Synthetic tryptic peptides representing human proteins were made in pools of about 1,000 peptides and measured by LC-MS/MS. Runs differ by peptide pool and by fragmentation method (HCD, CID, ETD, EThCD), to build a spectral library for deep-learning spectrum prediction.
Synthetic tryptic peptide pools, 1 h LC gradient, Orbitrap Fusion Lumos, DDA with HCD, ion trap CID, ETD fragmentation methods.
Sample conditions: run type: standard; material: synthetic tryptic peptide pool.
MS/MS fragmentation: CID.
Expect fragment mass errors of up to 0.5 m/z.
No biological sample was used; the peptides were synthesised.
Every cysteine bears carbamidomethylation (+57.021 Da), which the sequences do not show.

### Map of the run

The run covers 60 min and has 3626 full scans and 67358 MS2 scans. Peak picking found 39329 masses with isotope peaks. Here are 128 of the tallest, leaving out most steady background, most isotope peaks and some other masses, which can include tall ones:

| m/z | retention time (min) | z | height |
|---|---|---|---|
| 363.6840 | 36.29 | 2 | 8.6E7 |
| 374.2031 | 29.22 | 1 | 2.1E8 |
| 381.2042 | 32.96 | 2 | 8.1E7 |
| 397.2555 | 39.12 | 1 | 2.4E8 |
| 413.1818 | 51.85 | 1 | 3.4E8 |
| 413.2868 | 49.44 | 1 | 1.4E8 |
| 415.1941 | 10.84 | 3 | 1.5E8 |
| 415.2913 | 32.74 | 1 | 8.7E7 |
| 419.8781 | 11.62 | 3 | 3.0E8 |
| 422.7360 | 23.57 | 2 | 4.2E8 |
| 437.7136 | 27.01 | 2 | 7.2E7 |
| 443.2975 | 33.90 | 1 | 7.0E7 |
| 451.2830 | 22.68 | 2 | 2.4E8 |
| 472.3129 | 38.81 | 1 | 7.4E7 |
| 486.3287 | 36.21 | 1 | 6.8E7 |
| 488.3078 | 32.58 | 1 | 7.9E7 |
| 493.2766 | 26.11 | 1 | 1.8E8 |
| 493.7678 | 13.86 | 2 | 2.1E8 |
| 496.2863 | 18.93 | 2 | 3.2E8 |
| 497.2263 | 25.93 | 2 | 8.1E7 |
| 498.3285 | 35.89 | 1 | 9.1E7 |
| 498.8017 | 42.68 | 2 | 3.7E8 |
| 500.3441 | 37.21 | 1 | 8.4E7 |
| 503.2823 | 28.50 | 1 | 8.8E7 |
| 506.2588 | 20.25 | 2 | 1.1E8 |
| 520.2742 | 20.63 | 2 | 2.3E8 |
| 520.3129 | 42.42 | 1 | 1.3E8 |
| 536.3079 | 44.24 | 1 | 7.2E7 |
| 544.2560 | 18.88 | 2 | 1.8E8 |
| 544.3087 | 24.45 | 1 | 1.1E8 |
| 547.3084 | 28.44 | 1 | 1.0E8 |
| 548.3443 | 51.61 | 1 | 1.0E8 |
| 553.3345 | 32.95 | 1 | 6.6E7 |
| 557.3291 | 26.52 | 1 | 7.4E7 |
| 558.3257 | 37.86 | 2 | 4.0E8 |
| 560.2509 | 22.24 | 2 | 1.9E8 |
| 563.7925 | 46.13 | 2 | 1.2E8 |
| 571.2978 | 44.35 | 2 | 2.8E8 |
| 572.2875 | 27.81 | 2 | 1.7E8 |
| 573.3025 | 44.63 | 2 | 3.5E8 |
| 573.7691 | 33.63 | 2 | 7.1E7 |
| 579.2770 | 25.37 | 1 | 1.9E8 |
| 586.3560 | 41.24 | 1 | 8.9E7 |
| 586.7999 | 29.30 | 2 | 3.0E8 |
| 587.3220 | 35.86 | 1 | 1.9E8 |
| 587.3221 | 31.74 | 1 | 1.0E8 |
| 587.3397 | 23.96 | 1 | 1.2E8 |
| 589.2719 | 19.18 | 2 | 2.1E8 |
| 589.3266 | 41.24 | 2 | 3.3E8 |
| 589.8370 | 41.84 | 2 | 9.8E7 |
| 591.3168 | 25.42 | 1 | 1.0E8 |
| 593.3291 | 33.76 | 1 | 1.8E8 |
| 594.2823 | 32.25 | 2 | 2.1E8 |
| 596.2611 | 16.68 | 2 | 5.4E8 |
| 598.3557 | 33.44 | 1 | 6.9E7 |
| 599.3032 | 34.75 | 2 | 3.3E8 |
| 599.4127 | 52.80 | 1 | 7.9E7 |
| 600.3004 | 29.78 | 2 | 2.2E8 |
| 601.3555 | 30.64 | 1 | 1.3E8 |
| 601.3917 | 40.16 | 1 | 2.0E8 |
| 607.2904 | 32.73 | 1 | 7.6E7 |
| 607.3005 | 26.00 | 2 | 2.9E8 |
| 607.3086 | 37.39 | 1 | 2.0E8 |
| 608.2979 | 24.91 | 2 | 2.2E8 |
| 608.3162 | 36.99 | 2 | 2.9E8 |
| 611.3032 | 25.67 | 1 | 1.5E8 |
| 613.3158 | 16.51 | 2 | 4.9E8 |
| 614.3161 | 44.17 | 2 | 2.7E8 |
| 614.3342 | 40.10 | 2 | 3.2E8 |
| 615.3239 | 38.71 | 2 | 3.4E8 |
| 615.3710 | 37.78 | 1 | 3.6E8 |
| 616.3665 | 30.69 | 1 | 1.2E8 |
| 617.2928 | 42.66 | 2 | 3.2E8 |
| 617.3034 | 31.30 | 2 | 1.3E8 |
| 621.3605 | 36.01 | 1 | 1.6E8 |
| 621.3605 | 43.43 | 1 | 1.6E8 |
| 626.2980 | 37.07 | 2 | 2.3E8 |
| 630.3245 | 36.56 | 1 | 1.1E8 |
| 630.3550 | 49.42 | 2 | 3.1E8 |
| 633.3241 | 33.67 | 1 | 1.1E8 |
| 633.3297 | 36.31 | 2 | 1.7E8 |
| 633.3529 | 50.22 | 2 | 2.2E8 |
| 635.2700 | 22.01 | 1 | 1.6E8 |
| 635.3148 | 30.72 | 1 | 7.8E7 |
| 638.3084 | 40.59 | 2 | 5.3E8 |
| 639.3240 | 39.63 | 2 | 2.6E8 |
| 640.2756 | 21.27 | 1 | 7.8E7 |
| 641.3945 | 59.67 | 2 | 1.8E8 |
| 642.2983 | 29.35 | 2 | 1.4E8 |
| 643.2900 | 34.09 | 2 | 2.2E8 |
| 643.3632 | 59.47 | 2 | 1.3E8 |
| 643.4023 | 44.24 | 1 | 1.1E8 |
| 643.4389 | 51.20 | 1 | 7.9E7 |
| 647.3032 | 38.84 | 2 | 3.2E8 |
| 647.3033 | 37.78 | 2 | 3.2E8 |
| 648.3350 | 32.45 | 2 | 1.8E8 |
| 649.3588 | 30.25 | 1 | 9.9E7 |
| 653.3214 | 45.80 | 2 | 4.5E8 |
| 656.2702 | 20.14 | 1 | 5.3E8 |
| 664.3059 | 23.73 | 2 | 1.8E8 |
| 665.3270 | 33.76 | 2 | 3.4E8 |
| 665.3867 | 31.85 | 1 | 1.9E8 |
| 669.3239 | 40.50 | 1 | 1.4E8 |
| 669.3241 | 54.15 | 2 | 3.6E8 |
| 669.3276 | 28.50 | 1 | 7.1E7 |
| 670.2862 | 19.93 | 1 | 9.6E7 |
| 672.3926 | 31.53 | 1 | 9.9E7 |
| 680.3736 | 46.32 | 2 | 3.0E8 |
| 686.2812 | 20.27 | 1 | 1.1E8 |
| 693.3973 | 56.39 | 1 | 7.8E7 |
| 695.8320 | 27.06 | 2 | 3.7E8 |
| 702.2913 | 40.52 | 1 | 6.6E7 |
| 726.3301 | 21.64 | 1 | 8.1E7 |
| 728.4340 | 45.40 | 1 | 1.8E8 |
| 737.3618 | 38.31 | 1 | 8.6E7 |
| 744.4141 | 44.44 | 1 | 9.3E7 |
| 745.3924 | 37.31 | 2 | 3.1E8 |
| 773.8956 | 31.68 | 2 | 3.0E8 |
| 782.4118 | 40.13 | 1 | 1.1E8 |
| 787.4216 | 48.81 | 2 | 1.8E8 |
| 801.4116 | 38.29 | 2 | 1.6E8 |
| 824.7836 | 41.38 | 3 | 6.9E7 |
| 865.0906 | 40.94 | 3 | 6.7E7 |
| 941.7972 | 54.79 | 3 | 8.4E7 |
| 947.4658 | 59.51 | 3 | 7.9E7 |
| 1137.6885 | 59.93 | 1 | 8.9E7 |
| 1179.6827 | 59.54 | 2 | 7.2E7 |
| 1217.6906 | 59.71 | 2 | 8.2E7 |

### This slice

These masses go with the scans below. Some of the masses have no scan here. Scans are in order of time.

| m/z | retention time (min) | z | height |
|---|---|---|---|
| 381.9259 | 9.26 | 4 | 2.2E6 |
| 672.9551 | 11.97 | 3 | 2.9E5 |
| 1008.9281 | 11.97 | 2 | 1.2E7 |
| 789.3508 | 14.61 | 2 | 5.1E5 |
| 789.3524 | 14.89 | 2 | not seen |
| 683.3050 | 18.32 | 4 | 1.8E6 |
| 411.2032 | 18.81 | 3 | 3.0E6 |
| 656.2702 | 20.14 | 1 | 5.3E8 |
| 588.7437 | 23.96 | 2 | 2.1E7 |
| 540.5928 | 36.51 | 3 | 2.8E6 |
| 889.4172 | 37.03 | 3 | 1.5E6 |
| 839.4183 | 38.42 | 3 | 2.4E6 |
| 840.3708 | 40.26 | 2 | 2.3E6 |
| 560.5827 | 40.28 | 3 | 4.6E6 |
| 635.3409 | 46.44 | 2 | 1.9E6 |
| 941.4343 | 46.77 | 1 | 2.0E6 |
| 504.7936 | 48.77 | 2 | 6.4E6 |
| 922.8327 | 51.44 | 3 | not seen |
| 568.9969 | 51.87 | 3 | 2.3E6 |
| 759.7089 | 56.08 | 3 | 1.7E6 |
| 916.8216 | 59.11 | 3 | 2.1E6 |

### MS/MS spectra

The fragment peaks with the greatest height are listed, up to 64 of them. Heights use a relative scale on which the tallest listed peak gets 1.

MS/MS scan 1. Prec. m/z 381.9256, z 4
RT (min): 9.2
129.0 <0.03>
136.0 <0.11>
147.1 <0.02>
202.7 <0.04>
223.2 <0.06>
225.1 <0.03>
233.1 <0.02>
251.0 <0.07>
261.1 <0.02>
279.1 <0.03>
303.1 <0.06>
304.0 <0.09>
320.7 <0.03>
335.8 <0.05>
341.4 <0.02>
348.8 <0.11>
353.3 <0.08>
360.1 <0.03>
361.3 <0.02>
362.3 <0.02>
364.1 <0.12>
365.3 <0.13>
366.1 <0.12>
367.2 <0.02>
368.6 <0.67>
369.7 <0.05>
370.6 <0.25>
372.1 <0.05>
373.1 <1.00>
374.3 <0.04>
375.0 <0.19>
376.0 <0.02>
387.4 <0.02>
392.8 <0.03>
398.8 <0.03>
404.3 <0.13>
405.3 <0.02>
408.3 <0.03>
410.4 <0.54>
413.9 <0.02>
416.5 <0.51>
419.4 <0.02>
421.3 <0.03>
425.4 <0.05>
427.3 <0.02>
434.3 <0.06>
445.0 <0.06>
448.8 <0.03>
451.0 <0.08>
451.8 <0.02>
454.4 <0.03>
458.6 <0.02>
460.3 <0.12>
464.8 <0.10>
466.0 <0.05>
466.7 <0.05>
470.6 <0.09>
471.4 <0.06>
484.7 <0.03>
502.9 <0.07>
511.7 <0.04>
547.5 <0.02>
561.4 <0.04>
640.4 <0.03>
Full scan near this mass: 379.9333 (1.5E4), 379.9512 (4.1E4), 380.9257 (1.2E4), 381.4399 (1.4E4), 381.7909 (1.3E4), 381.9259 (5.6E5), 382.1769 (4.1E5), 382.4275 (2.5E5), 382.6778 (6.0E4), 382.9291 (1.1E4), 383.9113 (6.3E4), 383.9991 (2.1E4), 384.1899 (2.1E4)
Top hit: EEDEQNSGDVFKK 45%
Peak identities:
  147.1 y1
  373.1 b6 2+
  416.5 b7 2+
  404.3 y3-H2O
  364.1 b6-H2O 2+
  405.3 y3-H2O M+1

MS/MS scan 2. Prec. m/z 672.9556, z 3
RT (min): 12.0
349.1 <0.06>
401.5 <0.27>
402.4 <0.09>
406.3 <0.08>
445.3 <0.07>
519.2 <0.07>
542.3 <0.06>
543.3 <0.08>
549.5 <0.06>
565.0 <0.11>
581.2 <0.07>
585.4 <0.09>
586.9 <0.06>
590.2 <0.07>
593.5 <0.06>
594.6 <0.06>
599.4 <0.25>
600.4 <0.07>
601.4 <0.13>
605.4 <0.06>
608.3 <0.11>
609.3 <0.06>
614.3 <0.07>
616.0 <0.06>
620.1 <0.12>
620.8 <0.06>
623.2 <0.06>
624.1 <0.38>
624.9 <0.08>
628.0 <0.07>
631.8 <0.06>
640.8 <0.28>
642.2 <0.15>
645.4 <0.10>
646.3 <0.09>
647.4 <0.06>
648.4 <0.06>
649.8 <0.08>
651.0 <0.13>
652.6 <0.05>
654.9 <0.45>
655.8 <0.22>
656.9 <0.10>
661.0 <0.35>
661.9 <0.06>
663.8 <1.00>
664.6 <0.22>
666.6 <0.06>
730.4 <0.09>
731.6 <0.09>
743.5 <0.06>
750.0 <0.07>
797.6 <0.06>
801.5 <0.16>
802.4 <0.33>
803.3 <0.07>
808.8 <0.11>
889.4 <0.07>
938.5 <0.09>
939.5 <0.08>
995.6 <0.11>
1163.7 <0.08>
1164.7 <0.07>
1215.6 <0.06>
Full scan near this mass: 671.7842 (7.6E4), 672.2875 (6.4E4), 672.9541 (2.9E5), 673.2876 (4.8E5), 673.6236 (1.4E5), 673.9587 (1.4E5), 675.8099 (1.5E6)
Top hit: PESSPGGGSGGGGGSSPGEADTGR 90%
Peak identities:
  519.2 y5
  802.4 y8
  889.4 y9
  445.3 y9 2+
  808.8 y20 2+
  565.0 b15 2+
  1215.6 b16
  608.3 b16 2+
  750.0 b19 2+
  599.4 b16-H2O 2+
  803.3 y8 M+1

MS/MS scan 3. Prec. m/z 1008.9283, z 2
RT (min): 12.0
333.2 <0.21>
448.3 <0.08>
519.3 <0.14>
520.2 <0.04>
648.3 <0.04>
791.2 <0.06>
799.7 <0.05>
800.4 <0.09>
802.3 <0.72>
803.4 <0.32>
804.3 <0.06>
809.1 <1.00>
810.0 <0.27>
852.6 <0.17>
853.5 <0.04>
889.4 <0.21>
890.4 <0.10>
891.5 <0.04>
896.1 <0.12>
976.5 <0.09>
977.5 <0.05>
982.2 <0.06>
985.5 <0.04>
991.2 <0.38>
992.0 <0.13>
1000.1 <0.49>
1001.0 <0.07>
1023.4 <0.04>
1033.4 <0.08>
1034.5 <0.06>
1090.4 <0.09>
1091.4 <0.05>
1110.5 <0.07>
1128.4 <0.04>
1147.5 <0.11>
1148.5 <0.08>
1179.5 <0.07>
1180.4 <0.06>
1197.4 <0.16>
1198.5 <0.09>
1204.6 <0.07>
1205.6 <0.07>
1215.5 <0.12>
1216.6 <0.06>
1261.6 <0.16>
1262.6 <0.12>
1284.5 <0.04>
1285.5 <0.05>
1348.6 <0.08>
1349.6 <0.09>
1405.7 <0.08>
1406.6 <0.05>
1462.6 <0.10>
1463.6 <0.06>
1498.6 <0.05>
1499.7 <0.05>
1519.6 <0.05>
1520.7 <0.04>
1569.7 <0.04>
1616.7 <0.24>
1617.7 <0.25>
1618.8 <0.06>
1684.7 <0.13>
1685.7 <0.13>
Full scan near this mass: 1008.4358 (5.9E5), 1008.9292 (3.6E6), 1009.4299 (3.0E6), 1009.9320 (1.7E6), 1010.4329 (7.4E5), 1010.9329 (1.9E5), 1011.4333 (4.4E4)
The same neutral mass as scan 2, at another charge and at about the same time. The peaks in common include scan 2's b16, y5, y8, y9 and y20 2+.
Top hit: PESSPGGGSGGGGGSSPGEADTGR 99%
Peak identities:
  333.2 y3
  448.3 y4
  519.3 y5
  648.3 y6
  802.3 y8
  889.4 y9
  976.5 y10
  1033.4 y11
  1090.4 y12
  1147.5 y13
  1204.6 y14
  1261.6 y15
  1348.6 y16
  1405.7 y17
  1462.6 y18
  1519.6 y19
  1616.7 y20
  809.1 y20 2+
  852.6 y21 2+
  896.1 y22 2+
  1128.4 b15
  1215.5 b16
  1498.6 b19
  1569.7 b20
  1684.7 b21
  1023.4 b14-H2O
  1110.5 b15-H2O
  1197.4 b16-H2O
  1284.5 a17
  1000.1 p-H2O 2+
  520.2 y5 M+1
  803.4 y8 M+1
  890.4 y9 M+1
  977.5 y10 M+1
  1034.5 y11 M+1
  1091.4 y12 M+1
  1148.5 y13 M+1
  1198.5 b16-H2O M+1
  1205.6 y14 M+1
  1216.6 b16 M+1
  1262.6 y15 M+1
  1406.6 y17 M+1
  1463.6 y18 M+1
  1499.7 b19 M+1
  1520.7 y19 M+1
  1617.7 y20 M+1

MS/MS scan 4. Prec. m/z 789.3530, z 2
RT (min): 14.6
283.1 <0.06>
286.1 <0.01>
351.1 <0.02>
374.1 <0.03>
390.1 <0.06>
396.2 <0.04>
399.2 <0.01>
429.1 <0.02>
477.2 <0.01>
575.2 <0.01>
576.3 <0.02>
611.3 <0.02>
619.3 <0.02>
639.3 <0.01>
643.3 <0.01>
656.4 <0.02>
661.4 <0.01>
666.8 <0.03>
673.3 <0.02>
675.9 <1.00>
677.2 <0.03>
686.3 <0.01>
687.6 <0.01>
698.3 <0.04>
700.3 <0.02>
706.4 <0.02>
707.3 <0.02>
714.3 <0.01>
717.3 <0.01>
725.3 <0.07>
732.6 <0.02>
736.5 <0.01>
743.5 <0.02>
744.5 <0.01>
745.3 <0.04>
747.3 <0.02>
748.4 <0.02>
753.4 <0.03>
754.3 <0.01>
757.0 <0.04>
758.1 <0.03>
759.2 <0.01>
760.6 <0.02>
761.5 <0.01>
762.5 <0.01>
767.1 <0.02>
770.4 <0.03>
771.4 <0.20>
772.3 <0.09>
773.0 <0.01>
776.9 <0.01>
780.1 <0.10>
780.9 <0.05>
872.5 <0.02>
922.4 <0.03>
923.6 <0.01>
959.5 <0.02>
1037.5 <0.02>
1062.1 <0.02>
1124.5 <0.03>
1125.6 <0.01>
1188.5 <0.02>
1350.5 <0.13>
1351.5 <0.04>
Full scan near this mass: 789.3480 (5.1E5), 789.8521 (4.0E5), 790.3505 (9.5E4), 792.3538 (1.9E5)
Top hit: NLPESDSESTQNEK 99%
Peak identities:
  390.1 y3
  706.4 y6
  922.4 y8
  1124.5 y10
  1350.5 y12
  675.9 y12 2+
  666.8 y12-H2O 2+
  725.3 b7-H2O
  780.1 p-H2O 2+
  923.6 y8 M+1
  1125.6 y10 M+1
  1351.5 y12 M+1

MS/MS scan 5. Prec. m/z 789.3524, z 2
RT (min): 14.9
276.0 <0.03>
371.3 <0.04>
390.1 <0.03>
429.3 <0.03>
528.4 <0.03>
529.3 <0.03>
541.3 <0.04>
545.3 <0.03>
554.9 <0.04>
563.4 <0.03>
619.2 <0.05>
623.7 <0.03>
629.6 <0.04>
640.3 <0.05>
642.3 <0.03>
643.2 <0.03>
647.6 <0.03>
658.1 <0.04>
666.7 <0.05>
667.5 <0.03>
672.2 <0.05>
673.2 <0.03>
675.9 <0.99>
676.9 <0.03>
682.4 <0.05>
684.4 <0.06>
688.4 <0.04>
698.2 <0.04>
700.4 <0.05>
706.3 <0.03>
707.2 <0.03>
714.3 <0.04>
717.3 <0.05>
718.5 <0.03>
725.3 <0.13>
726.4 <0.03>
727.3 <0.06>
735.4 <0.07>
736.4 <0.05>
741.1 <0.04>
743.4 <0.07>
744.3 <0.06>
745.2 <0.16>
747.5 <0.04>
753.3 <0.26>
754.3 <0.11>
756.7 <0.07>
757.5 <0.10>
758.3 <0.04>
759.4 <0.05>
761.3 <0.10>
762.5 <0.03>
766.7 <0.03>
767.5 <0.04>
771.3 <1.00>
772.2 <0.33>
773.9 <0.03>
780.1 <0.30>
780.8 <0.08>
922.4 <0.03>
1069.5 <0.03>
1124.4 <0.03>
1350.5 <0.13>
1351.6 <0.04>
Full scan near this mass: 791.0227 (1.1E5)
The same precursor as scan 4 and at about the same time. Recurring here: scan 4's y3, y6, y8, y10, y12 and y12 2+.
Top hit: NLPESDSESTQNEK 99%
Peak identities:
  276.0 y2
  390.1 y3
  619.2 y5
  706.3 y6
  922.4 y8
  1124.4 y10
  1350.5 y12
  675.9 y12 2+
  541.3 b5
  743.4 b7
  725.3 b7-H2O
  780.1 p-H2O 2+
  1351.6 y12 M+1

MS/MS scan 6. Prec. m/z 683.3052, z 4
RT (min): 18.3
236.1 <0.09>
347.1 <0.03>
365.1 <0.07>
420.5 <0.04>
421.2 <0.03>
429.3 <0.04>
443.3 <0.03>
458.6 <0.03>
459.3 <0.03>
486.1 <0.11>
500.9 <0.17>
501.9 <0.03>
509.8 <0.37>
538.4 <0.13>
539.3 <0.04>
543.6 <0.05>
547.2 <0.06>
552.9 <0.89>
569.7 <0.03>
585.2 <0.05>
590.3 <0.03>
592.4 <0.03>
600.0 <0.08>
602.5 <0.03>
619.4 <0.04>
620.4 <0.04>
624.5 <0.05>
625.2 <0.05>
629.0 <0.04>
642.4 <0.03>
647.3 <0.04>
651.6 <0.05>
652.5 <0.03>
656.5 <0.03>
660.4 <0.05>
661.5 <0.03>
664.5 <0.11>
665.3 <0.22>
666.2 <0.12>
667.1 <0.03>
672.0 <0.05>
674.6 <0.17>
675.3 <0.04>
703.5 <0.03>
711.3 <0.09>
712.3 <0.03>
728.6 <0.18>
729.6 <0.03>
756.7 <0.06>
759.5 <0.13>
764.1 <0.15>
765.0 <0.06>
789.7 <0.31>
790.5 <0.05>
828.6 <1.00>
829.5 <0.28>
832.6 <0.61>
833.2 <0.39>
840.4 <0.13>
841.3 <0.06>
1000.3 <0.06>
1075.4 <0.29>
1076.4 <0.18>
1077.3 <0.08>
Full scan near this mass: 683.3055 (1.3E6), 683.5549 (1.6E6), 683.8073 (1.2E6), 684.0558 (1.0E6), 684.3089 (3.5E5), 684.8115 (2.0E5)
Top hit: RHLATHAEPGQEQAEPPQECVECG 99%
Peak identities:
  236.1 y2
  365.1 y3
  1075.4 y9
  600.0 b11 2+
  664.5 b12 2+
  728.6 b13 2+
  486.1 b13 3+
  764.1 b14 2+
  509.8 b14 3+
  828.6 b15 2+
  552.9 b15 3+
  789.7 b21 3+
  832.6 b22 3+
  347.1 y3-H2O

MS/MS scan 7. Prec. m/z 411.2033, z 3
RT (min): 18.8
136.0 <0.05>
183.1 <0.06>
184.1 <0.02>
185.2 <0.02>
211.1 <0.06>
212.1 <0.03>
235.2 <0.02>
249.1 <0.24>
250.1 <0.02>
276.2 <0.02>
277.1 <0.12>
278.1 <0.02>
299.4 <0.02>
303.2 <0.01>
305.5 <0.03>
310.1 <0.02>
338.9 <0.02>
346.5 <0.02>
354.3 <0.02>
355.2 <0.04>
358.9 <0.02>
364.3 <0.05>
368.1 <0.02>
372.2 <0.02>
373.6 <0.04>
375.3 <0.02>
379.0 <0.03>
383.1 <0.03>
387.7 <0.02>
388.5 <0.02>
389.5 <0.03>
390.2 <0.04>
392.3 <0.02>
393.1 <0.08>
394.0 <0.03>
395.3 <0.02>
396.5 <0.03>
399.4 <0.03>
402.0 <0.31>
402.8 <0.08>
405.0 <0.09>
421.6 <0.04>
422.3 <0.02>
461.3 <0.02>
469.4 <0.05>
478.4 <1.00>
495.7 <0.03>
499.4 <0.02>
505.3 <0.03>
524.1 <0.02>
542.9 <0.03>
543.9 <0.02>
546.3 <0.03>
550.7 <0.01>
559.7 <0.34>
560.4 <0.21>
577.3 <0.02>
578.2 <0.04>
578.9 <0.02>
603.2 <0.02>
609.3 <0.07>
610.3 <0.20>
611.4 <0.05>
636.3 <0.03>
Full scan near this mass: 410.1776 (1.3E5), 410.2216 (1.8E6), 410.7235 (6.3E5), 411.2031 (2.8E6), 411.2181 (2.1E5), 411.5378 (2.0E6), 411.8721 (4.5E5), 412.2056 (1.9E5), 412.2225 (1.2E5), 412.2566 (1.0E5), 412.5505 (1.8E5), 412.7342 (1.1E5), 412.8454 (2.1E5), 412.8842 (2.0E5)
Top hit: IYLDEEGHQK 99%
Peak identities:
  364.3 y6 2+
  421.6 y7 2+
  478.4 y8 2+
  559.7 y9 2+
  277.1 b2
  390.2 b3
  505.3 b4
  402.0 b7-H2O 2+
  249.1 a2
  136.0 imm(Y)

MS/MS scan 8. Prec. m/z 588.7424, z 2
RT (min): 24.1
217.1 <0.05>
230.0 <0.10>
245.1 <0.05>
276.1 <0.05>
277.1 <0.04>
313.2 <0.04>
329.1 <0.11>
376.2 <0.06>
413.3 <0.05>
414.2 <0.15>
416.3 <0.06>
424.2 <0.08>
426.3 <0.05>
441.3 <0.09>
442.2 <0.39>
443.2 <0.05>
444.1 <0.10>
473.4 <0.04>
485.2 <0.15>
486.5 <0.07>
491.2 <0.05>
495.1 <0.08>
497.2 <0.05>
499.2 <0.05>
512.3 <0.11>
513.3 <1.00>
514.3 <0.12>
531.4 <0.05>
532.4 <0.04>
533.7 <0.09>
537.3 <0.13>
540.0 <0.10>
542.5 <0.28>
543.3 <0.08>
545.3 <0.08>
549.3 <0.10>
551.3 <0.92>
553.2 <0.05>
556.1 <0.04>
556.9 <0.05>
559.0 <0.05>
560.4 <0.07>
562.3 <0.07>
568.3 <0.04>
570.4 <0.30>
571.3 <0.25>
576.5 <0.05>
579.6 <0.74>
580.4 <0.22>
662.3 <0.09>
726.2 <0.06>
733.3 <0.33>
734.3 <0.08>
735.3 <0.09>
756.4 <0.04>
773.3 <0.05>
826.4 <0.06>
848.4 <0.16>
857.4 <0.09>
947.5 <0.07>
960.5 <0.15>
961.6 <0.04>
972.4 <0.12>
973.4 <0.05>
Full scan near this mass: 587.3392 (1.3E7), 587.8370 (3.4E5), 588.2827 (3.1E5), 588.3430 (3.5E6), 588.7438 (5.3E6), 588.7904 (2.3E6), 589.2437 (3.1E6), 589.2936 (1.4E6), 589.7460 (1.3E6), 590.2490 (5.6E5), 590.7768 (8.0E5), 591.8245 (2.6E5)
Top hit: DNVIHYDDEG 99%
Peak identities:
  735.3 y6
  848.4 y7
  947.5 y8
  531.4 y9 2+
  230.0 b2
  329.1 b3
  442.2 b4
  857.4 b7
  972.4 b8
  424.2 b4-H2O
  562.3 b5-NH3
  414.2 a4
  551.3 b9 2+ or a5
  579.6 p-H2O 2+
  443.2 b4 M+1
  973.4 b8 M+1

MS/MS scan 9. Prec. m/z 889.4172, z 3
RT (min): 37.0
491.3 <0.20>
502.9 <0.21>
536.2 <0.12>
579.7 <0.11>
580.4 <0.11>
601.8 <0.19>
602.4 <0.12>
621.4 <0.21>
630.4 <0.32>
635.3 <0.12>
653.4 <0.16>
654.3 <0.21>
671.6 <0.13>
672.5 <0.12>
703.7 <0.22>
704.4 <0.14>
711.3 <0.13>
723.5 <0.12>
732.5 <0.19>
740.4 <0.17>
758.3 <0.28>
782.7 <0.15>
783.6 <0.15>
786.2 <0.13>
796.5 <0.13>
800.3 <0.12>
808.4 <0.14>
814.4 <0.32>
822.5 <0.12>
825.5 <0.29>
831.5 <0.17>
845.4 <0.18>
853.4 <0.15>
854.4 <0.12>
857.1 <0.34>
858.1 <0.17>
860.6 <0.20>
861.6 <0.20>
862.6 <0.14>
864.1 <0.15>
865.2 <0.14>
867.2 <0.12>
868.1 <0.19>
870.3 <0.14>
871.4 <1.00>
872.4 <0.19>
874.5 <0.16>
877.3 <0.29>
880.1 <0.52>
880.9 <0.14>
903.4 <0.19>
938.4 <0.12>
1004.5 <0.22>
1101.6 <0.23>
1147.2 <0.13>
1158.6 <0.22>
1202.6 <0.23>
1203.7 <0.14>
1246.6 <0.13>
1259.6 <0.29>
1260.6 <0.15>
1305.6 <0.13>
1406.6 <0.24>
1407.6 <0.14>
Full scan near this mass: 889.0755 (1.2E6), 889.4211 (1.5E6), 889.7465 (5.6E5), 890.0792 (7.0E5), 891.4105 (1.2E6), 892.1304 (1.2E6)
Top hit: APSSGNSTRSDSSACVDDTLGQVGAVK 35% / GRANHSAFLFGFGDGGGGPTQTMLDR 35%
The fragments do not clearly separate these candidates.
Peak identities for the first candidate:
  1305.6 b14
  653.4 b14 2+
  1147.2 b23 2+

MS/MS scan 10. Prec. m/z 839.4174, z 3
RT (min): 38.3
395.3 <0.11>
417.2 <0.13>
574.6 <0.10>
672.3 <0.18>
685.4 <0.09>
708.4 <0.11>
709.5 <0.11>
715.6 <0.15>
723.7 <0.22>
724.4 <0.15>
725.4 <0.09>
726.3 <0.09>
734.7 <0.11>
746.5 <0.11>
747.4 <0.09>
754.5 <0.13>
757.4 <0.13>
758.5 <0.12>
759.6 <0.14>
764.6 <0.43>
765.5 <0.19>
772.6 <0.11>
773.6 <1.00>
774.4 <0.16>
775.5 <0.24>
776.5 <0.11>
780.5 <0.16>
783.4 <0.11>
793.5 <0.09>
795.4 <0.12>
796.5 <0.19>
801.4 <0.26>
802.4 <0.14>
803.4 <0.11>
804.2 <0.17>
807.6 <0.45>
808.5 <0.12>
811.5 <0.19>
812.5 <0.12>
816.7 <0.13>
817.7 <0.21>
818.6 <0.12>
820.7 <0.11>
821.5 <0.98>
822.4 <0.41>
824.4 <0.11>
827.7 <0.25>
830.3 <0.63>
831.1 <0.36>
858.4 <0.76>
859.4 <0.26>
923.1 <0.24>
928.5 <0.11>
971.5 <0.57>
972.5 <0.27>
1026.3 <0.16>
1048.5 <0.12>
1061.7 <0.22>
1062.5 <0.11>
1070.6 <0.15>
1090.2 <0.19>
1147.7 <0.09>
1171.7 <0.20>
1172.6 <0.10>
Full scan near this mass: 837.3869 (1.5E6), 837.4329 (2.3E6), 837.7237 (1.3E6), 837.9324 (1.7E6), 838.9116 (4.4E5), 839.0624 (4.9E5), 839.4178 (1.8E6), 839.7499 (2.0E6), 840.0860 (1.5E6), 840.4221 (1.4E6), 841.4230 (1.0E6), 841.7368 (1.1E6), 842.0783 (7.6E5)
Top hit: AGHCGIPELIVNGQVIGENYGYR 99%
Peak identities:
  395.3 y3
  672.3 y5
  801.4 y6
  858.4 y7
  971.5 y8
  1070.6 y9
  685.4 y12 2+
  1048.5 b10
  1147.7 b11
  574.6 b11 2+
  773.6 b15 2+
  830.3 b16 2+
  923.1 b18 2+
  1061.7 b20 2+
  1090.2 b21 2+
  1171.7 b22 2+
  764.6 b15-H2O 2+
  802.4 y6 M+1
  859.4 y7 M+1
  972.5 y8 M+1

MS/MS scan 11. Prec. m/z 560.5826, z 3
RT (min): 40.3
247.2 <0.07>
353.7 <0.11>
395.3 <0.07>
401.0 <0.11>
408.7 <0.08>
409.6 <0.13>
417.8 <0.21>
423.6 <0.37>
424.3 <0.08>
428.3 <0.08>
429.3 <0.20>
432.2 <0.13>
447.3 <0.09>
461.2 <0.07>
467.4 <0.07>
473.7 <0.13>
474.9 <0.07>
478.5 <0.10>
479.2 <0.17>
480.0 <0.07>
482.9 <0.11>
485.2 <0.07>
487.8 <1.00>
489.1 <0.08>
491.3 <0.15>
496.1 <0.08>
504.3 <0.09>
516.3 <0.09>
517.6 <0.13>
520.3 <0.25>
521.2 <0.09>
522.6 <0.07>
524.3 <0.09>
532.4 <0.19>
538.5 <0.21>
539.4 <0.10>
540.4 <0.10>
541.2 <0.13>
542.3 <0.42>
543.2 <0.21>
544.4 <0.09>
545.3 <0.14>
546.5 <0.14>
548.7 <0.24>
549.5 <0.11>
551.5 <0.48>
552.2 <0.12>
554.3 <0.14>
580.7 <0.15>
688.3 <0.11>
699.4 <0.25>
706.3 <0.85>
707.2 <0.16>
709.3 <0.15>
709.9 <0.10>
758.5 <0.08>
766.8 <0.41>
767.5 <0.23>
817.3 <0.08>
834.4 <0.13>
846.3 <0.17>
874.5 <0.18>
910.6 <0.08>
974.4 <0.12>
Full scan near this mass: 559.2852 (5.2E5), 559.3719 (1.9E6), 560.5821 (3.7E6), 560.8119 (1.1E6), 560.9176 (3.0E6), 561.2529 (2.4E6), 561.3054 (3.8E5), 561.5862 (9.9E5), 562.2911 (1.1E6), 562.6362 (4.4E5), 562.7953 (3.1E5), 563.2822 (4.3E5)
Top hit: DIHGFEFQWKEDE 99%
Peak identities:
  520.3 y4
  706.3 y5
  353.7 y5 2+
  834.4 y6
  417.8 y6 2+
  491.3 y7 2+
  522.6 y12 3+
  699.4 b6
  846.3 b7
  423.6 b7 2+
  974.4 b8
  487.8 b8 2+
  709.3 b11 2+
  766.8 b12 2+
  817.3 y6-NH3
  408.7 y6-H2O 2+
  395.3 a4
  521.2 y4 M+1
  707.2 y5 M+1

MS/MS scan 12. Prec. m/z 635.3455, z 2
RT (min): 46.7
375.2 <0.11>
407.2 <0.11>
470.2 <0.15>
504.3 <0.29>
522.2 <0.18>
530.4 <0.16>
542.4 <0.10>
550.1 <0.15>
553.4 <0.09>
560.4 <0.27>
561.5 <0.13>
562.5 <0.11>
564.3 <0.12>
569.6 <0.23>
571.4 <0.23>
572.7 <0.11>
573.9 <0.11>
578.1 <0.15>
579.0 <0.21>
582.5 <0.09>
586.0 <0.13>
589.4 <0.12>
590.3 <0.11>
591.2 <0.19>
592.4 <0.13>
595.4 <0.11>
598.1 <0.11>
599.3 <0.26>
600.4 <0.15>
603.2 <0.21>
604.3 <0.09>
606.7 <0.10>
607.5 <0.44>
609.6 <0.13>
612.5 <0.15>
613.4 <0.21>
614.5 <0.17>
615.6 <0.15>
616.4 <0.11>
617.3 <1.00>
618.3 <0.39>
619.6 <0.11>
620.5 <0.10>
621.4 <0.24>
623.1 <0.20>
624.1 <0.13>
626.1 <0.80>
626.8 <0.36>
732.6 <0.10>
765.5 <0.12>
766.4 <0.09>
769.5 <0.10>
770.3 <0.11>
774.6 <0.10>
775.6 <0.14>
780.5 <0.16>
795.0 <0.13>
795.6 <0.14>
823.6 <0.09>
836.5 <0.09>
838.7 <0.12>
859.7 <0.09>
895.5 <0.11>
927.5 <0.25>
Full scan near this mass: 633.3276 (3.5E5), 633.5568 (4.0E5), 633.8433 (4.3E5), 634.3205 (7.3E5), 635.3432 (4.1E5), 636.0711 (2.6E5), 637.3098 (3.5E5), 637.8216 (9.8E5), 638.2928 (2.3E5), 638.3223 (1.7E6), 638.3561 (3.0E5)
Top hit: SAAIFYLESLR 99%
Peak identities:
  375.2 y3
  504.3 y4
  617.3 y5
  780.5 y6
  927.5 y7
  895.5 b8
  626.1 p-H2O 2+
  618.3 y5 M+1

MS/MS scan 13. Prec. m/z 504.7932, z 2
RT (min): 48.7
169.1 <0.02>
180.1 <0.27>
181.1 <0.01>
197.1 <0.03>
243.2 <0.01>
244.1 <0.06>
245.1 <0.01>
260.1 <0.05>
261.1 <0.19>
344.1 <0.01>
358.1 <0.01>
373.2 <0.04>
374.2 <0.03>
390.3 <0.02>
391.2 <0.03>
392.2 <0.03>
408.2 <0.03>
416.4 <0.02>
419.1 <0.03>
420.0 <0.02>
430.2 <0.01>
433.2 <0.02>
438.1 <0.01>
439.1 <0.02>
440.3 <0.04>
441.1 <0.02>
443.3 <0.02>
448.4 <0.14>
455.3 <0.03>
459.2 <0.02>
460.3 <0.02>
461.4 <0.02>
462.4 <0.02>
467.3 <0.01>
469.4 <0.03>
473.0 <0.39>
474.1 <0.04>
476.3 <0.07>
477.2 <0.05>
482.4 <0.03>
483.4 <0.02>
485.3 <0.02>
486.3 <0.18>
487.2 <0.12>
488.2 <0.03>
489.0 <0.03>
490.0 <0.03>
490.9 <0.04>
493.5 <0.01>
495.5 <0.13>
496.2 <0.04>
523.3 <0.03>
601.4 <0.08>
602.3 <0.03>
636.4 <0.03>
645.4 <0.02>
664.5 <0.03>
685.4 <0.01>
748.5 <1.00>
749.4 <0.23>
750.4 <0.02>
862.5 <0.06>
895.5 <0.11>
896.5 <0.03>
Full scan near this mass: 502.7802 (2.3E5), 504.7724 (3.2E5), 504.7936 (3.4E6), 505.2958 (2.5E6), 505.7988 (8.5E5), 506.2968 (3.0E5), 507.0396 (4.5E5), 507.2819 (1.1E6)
Top hit: LM[+15.9949]FDLLLK 99%
Peak identities:
  260.1 y2
  373.2 y3
  486.3 y4
  601.4 y5
  748.5 y6
  895.5 y7
  448.4 y7 2+
  261.1 b2
  408.2 b3
  523.3 b4
  636.4 b5
  749.4 b6
  862.5 b7
  469.4 y4-NH3
  495.5 p-H2O 2+
  602.3 y5 M+1
  750.4 b6 M+1
  896.5 y7 M+1

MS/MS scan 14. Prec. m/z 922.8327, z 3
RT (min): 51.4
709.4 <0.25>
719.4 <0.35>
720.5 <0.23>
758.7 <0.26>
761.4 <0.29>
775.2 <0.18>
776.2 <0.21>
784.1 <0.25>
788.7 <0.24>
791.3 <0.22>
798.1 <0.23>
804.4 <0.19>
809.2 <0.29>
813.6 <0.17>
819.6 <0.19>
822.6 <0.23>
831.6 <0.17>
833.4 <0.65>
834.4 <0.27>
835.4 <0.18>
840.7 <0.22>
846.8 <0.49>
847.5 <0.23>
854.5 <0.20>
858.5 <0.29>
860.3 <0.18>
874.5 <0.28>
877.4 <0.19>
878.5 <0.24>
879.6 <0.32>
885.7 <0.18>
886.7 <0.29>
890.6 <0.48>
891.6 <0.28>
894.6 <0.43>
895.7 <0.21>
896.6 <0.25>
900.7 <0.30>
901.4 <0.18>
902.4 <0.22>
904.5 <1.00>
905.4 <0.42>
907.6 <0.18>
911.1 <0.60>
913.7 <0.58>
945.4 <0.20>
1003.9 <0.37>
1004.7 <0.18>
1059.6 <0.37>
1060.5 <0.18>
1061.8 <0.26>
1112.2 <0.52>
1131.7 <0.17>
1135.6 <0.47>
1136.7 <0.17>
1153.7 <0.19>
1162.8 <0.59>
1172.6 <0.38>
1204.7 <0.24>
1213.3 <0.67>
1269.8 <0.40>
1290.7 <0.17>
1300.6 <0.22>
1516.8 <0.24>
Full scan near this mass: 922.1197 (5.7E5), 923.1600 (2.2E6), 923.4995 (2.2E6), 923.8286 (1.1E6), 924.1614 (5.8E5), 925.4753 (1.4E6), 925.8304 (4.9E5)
Top hit: EVLTTTDSQKLLHQLNALLEQESR 90%
Peak identities:
  761.4 y6
  874.5 y7
  945.4 y8
  1059.6 y9
  1172.6 y10
  1300.6 y11
  719.4 y12 2+
  776.2 y13 2+
  896.6 y15 2+
  1061.8 y18 2+
  1112.2 y19 2+
  1162.8 y20 2+
  1213.3 y21 2+
  1269.8 y22 2+
  846.8 y22 3+
  847.5 b8
  798.1 b14 2+
  854.5 b15 2+
  1003.9 b18 2+ or y17 2+
  1060.5 y9 M+1

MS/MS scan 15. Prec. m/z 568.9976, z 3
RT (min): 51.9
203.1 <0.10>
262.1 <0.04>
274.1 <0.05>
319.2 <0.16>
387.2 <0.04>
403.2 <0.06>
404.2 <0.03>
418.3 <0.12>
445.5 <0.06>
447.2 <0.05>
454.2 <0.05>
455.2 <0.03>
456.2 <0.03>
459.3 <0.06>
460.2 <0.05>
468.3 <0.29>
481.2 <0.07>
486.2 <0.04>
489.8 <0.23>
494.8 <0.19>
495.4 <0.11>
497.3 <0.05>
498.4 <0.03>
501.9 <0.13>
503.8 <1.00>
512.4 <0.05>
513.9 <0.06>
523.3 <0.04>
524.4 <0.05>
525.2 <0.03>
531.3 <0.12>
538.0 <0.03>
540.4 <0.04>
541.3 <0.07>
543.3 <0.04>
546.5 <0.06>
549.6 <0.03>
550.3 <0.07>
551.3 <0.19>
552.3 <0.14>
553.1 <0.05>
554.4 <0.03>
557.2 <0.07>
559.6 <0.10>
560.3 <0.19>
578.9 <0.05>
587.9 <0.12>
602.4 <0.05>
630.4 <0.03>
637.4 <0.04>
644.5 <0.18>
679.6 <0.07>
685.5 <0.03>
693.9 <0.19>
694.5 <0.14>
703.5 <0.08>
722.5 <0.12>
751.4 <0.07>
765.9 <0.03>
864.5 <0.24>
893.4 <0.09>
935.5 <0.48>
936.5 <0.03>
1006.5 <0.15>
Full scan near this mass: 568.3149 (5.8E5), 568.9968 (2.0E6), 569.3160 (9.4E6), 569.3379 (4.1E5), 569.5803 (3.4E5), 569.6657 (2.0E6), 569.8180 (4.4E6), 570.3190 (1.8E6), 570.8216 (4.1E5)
Top hit: GNHSLGLPLITALVGSR 99%
Peak identities:
  262.1 y2
  319.2 y3
  418.3 y4
  531.3 y5
  602.4 y6
  703.5 y7
  513.9 y10 2+
  445.5 b9 2+
  501.9 b10 2+
  587.9 b12 2+
  644.5 b13 2+
  693.9 b14 2+
  722.5 b15 2+
  765.9 b16 2+

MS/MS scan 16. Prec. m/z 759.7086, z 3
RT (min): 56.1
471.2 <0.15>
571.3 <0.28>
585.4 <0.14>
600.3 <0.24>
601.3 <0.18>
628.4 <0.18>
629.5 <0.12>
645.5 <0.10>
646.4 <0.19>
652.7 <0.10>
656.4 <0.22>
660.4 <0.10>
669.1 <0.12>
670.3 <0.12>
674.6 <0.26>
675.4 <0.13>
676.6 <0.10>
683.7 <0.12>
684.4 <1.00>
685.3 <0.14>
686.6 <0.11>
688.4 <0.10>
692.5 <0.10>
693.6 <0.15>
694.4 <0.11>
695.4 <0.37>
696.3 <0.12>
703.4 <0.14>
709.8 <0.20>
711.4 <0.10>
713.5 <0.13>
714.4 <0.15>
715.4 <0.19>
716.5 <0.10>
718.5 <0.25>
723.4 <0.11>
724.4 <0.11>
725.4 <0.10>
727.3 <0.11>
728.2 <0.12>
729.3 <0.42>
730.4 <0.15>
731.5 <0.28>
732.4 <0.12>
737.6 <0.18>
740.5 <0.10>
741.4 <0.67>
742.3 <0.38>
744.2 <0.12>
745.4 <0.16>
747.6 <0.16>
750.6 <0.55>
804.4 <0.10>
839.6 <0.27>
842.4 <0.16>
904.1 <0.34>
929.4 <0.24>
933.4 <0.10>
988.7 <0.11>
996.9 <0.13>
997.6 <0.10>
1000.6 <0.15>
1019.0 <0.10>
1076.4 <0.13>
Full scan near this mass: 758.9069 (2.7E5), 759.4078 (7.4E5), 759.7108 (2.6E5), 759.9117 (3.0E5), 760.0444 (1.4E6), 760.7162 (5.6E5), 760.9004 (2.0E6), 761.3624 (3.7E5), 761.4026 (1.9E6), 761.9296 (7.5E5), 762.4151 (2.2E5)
Top hit: GLLTFRDVAVEFSLEEWEH 99%
Peak identities:
  471.2 y3
  600.3 y4
  729.3 y5
  842.4 y6
  929.4 y7
  1076.4 y8
  718.5 b13 2+
  839.6 b15 2+
  904.1 b16 2+
  688.4 b6 or y11 2+
  730.4 y5 M+1

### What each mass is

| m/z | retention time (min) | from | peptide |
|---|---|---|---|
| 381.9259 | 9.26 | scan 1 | EEDEQNSGDVFKK (only a guess) |
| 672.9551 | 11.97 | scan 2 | PESSPGGGSGGGGGSSPGEADTGR |
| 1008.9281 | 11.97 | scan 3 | PESSPGGGSGGGGGSSPGEADTGR |
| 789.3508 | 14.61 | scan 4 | NLPESDSESTQNEK |
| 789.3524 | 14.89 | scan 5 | NLPESDSESTQNEK |
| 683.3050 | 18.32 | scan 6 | RHLATHAEPGQEQAEPPQECVECG |
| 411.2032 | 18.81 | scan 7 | IYLDEEGHQK |
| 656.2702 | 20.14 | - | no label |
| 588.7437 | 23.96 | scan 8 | DNVIHYDDEG |
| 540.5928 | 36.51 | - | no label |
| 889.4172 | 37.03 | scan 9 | APSSGNSTRSDSSACVDDTLGQVGAVK (only a guess) |
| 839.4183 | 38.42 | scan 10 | AGHCGIPELIVNGQVIGENYGYR |
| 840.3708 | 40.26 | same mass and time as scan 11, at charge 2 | DIHGFEFQWKEDE |
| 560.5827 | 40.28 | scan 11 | DIHGFEFQWKEDE |
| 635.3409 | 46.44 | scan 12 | SAAIFYLESLR |
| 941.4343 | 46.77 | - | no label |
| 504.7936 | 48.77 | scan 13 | LM[+15.9949]FDLLLK |
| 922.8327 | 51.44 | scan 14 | EVLTTTDSQKLLHQLNALLEQESR |
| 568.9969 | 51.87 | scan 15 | GNHSLGLPLITALVGSR |
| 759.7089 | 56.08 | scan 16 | GLLTFRDVAVEFSLEEWEH |
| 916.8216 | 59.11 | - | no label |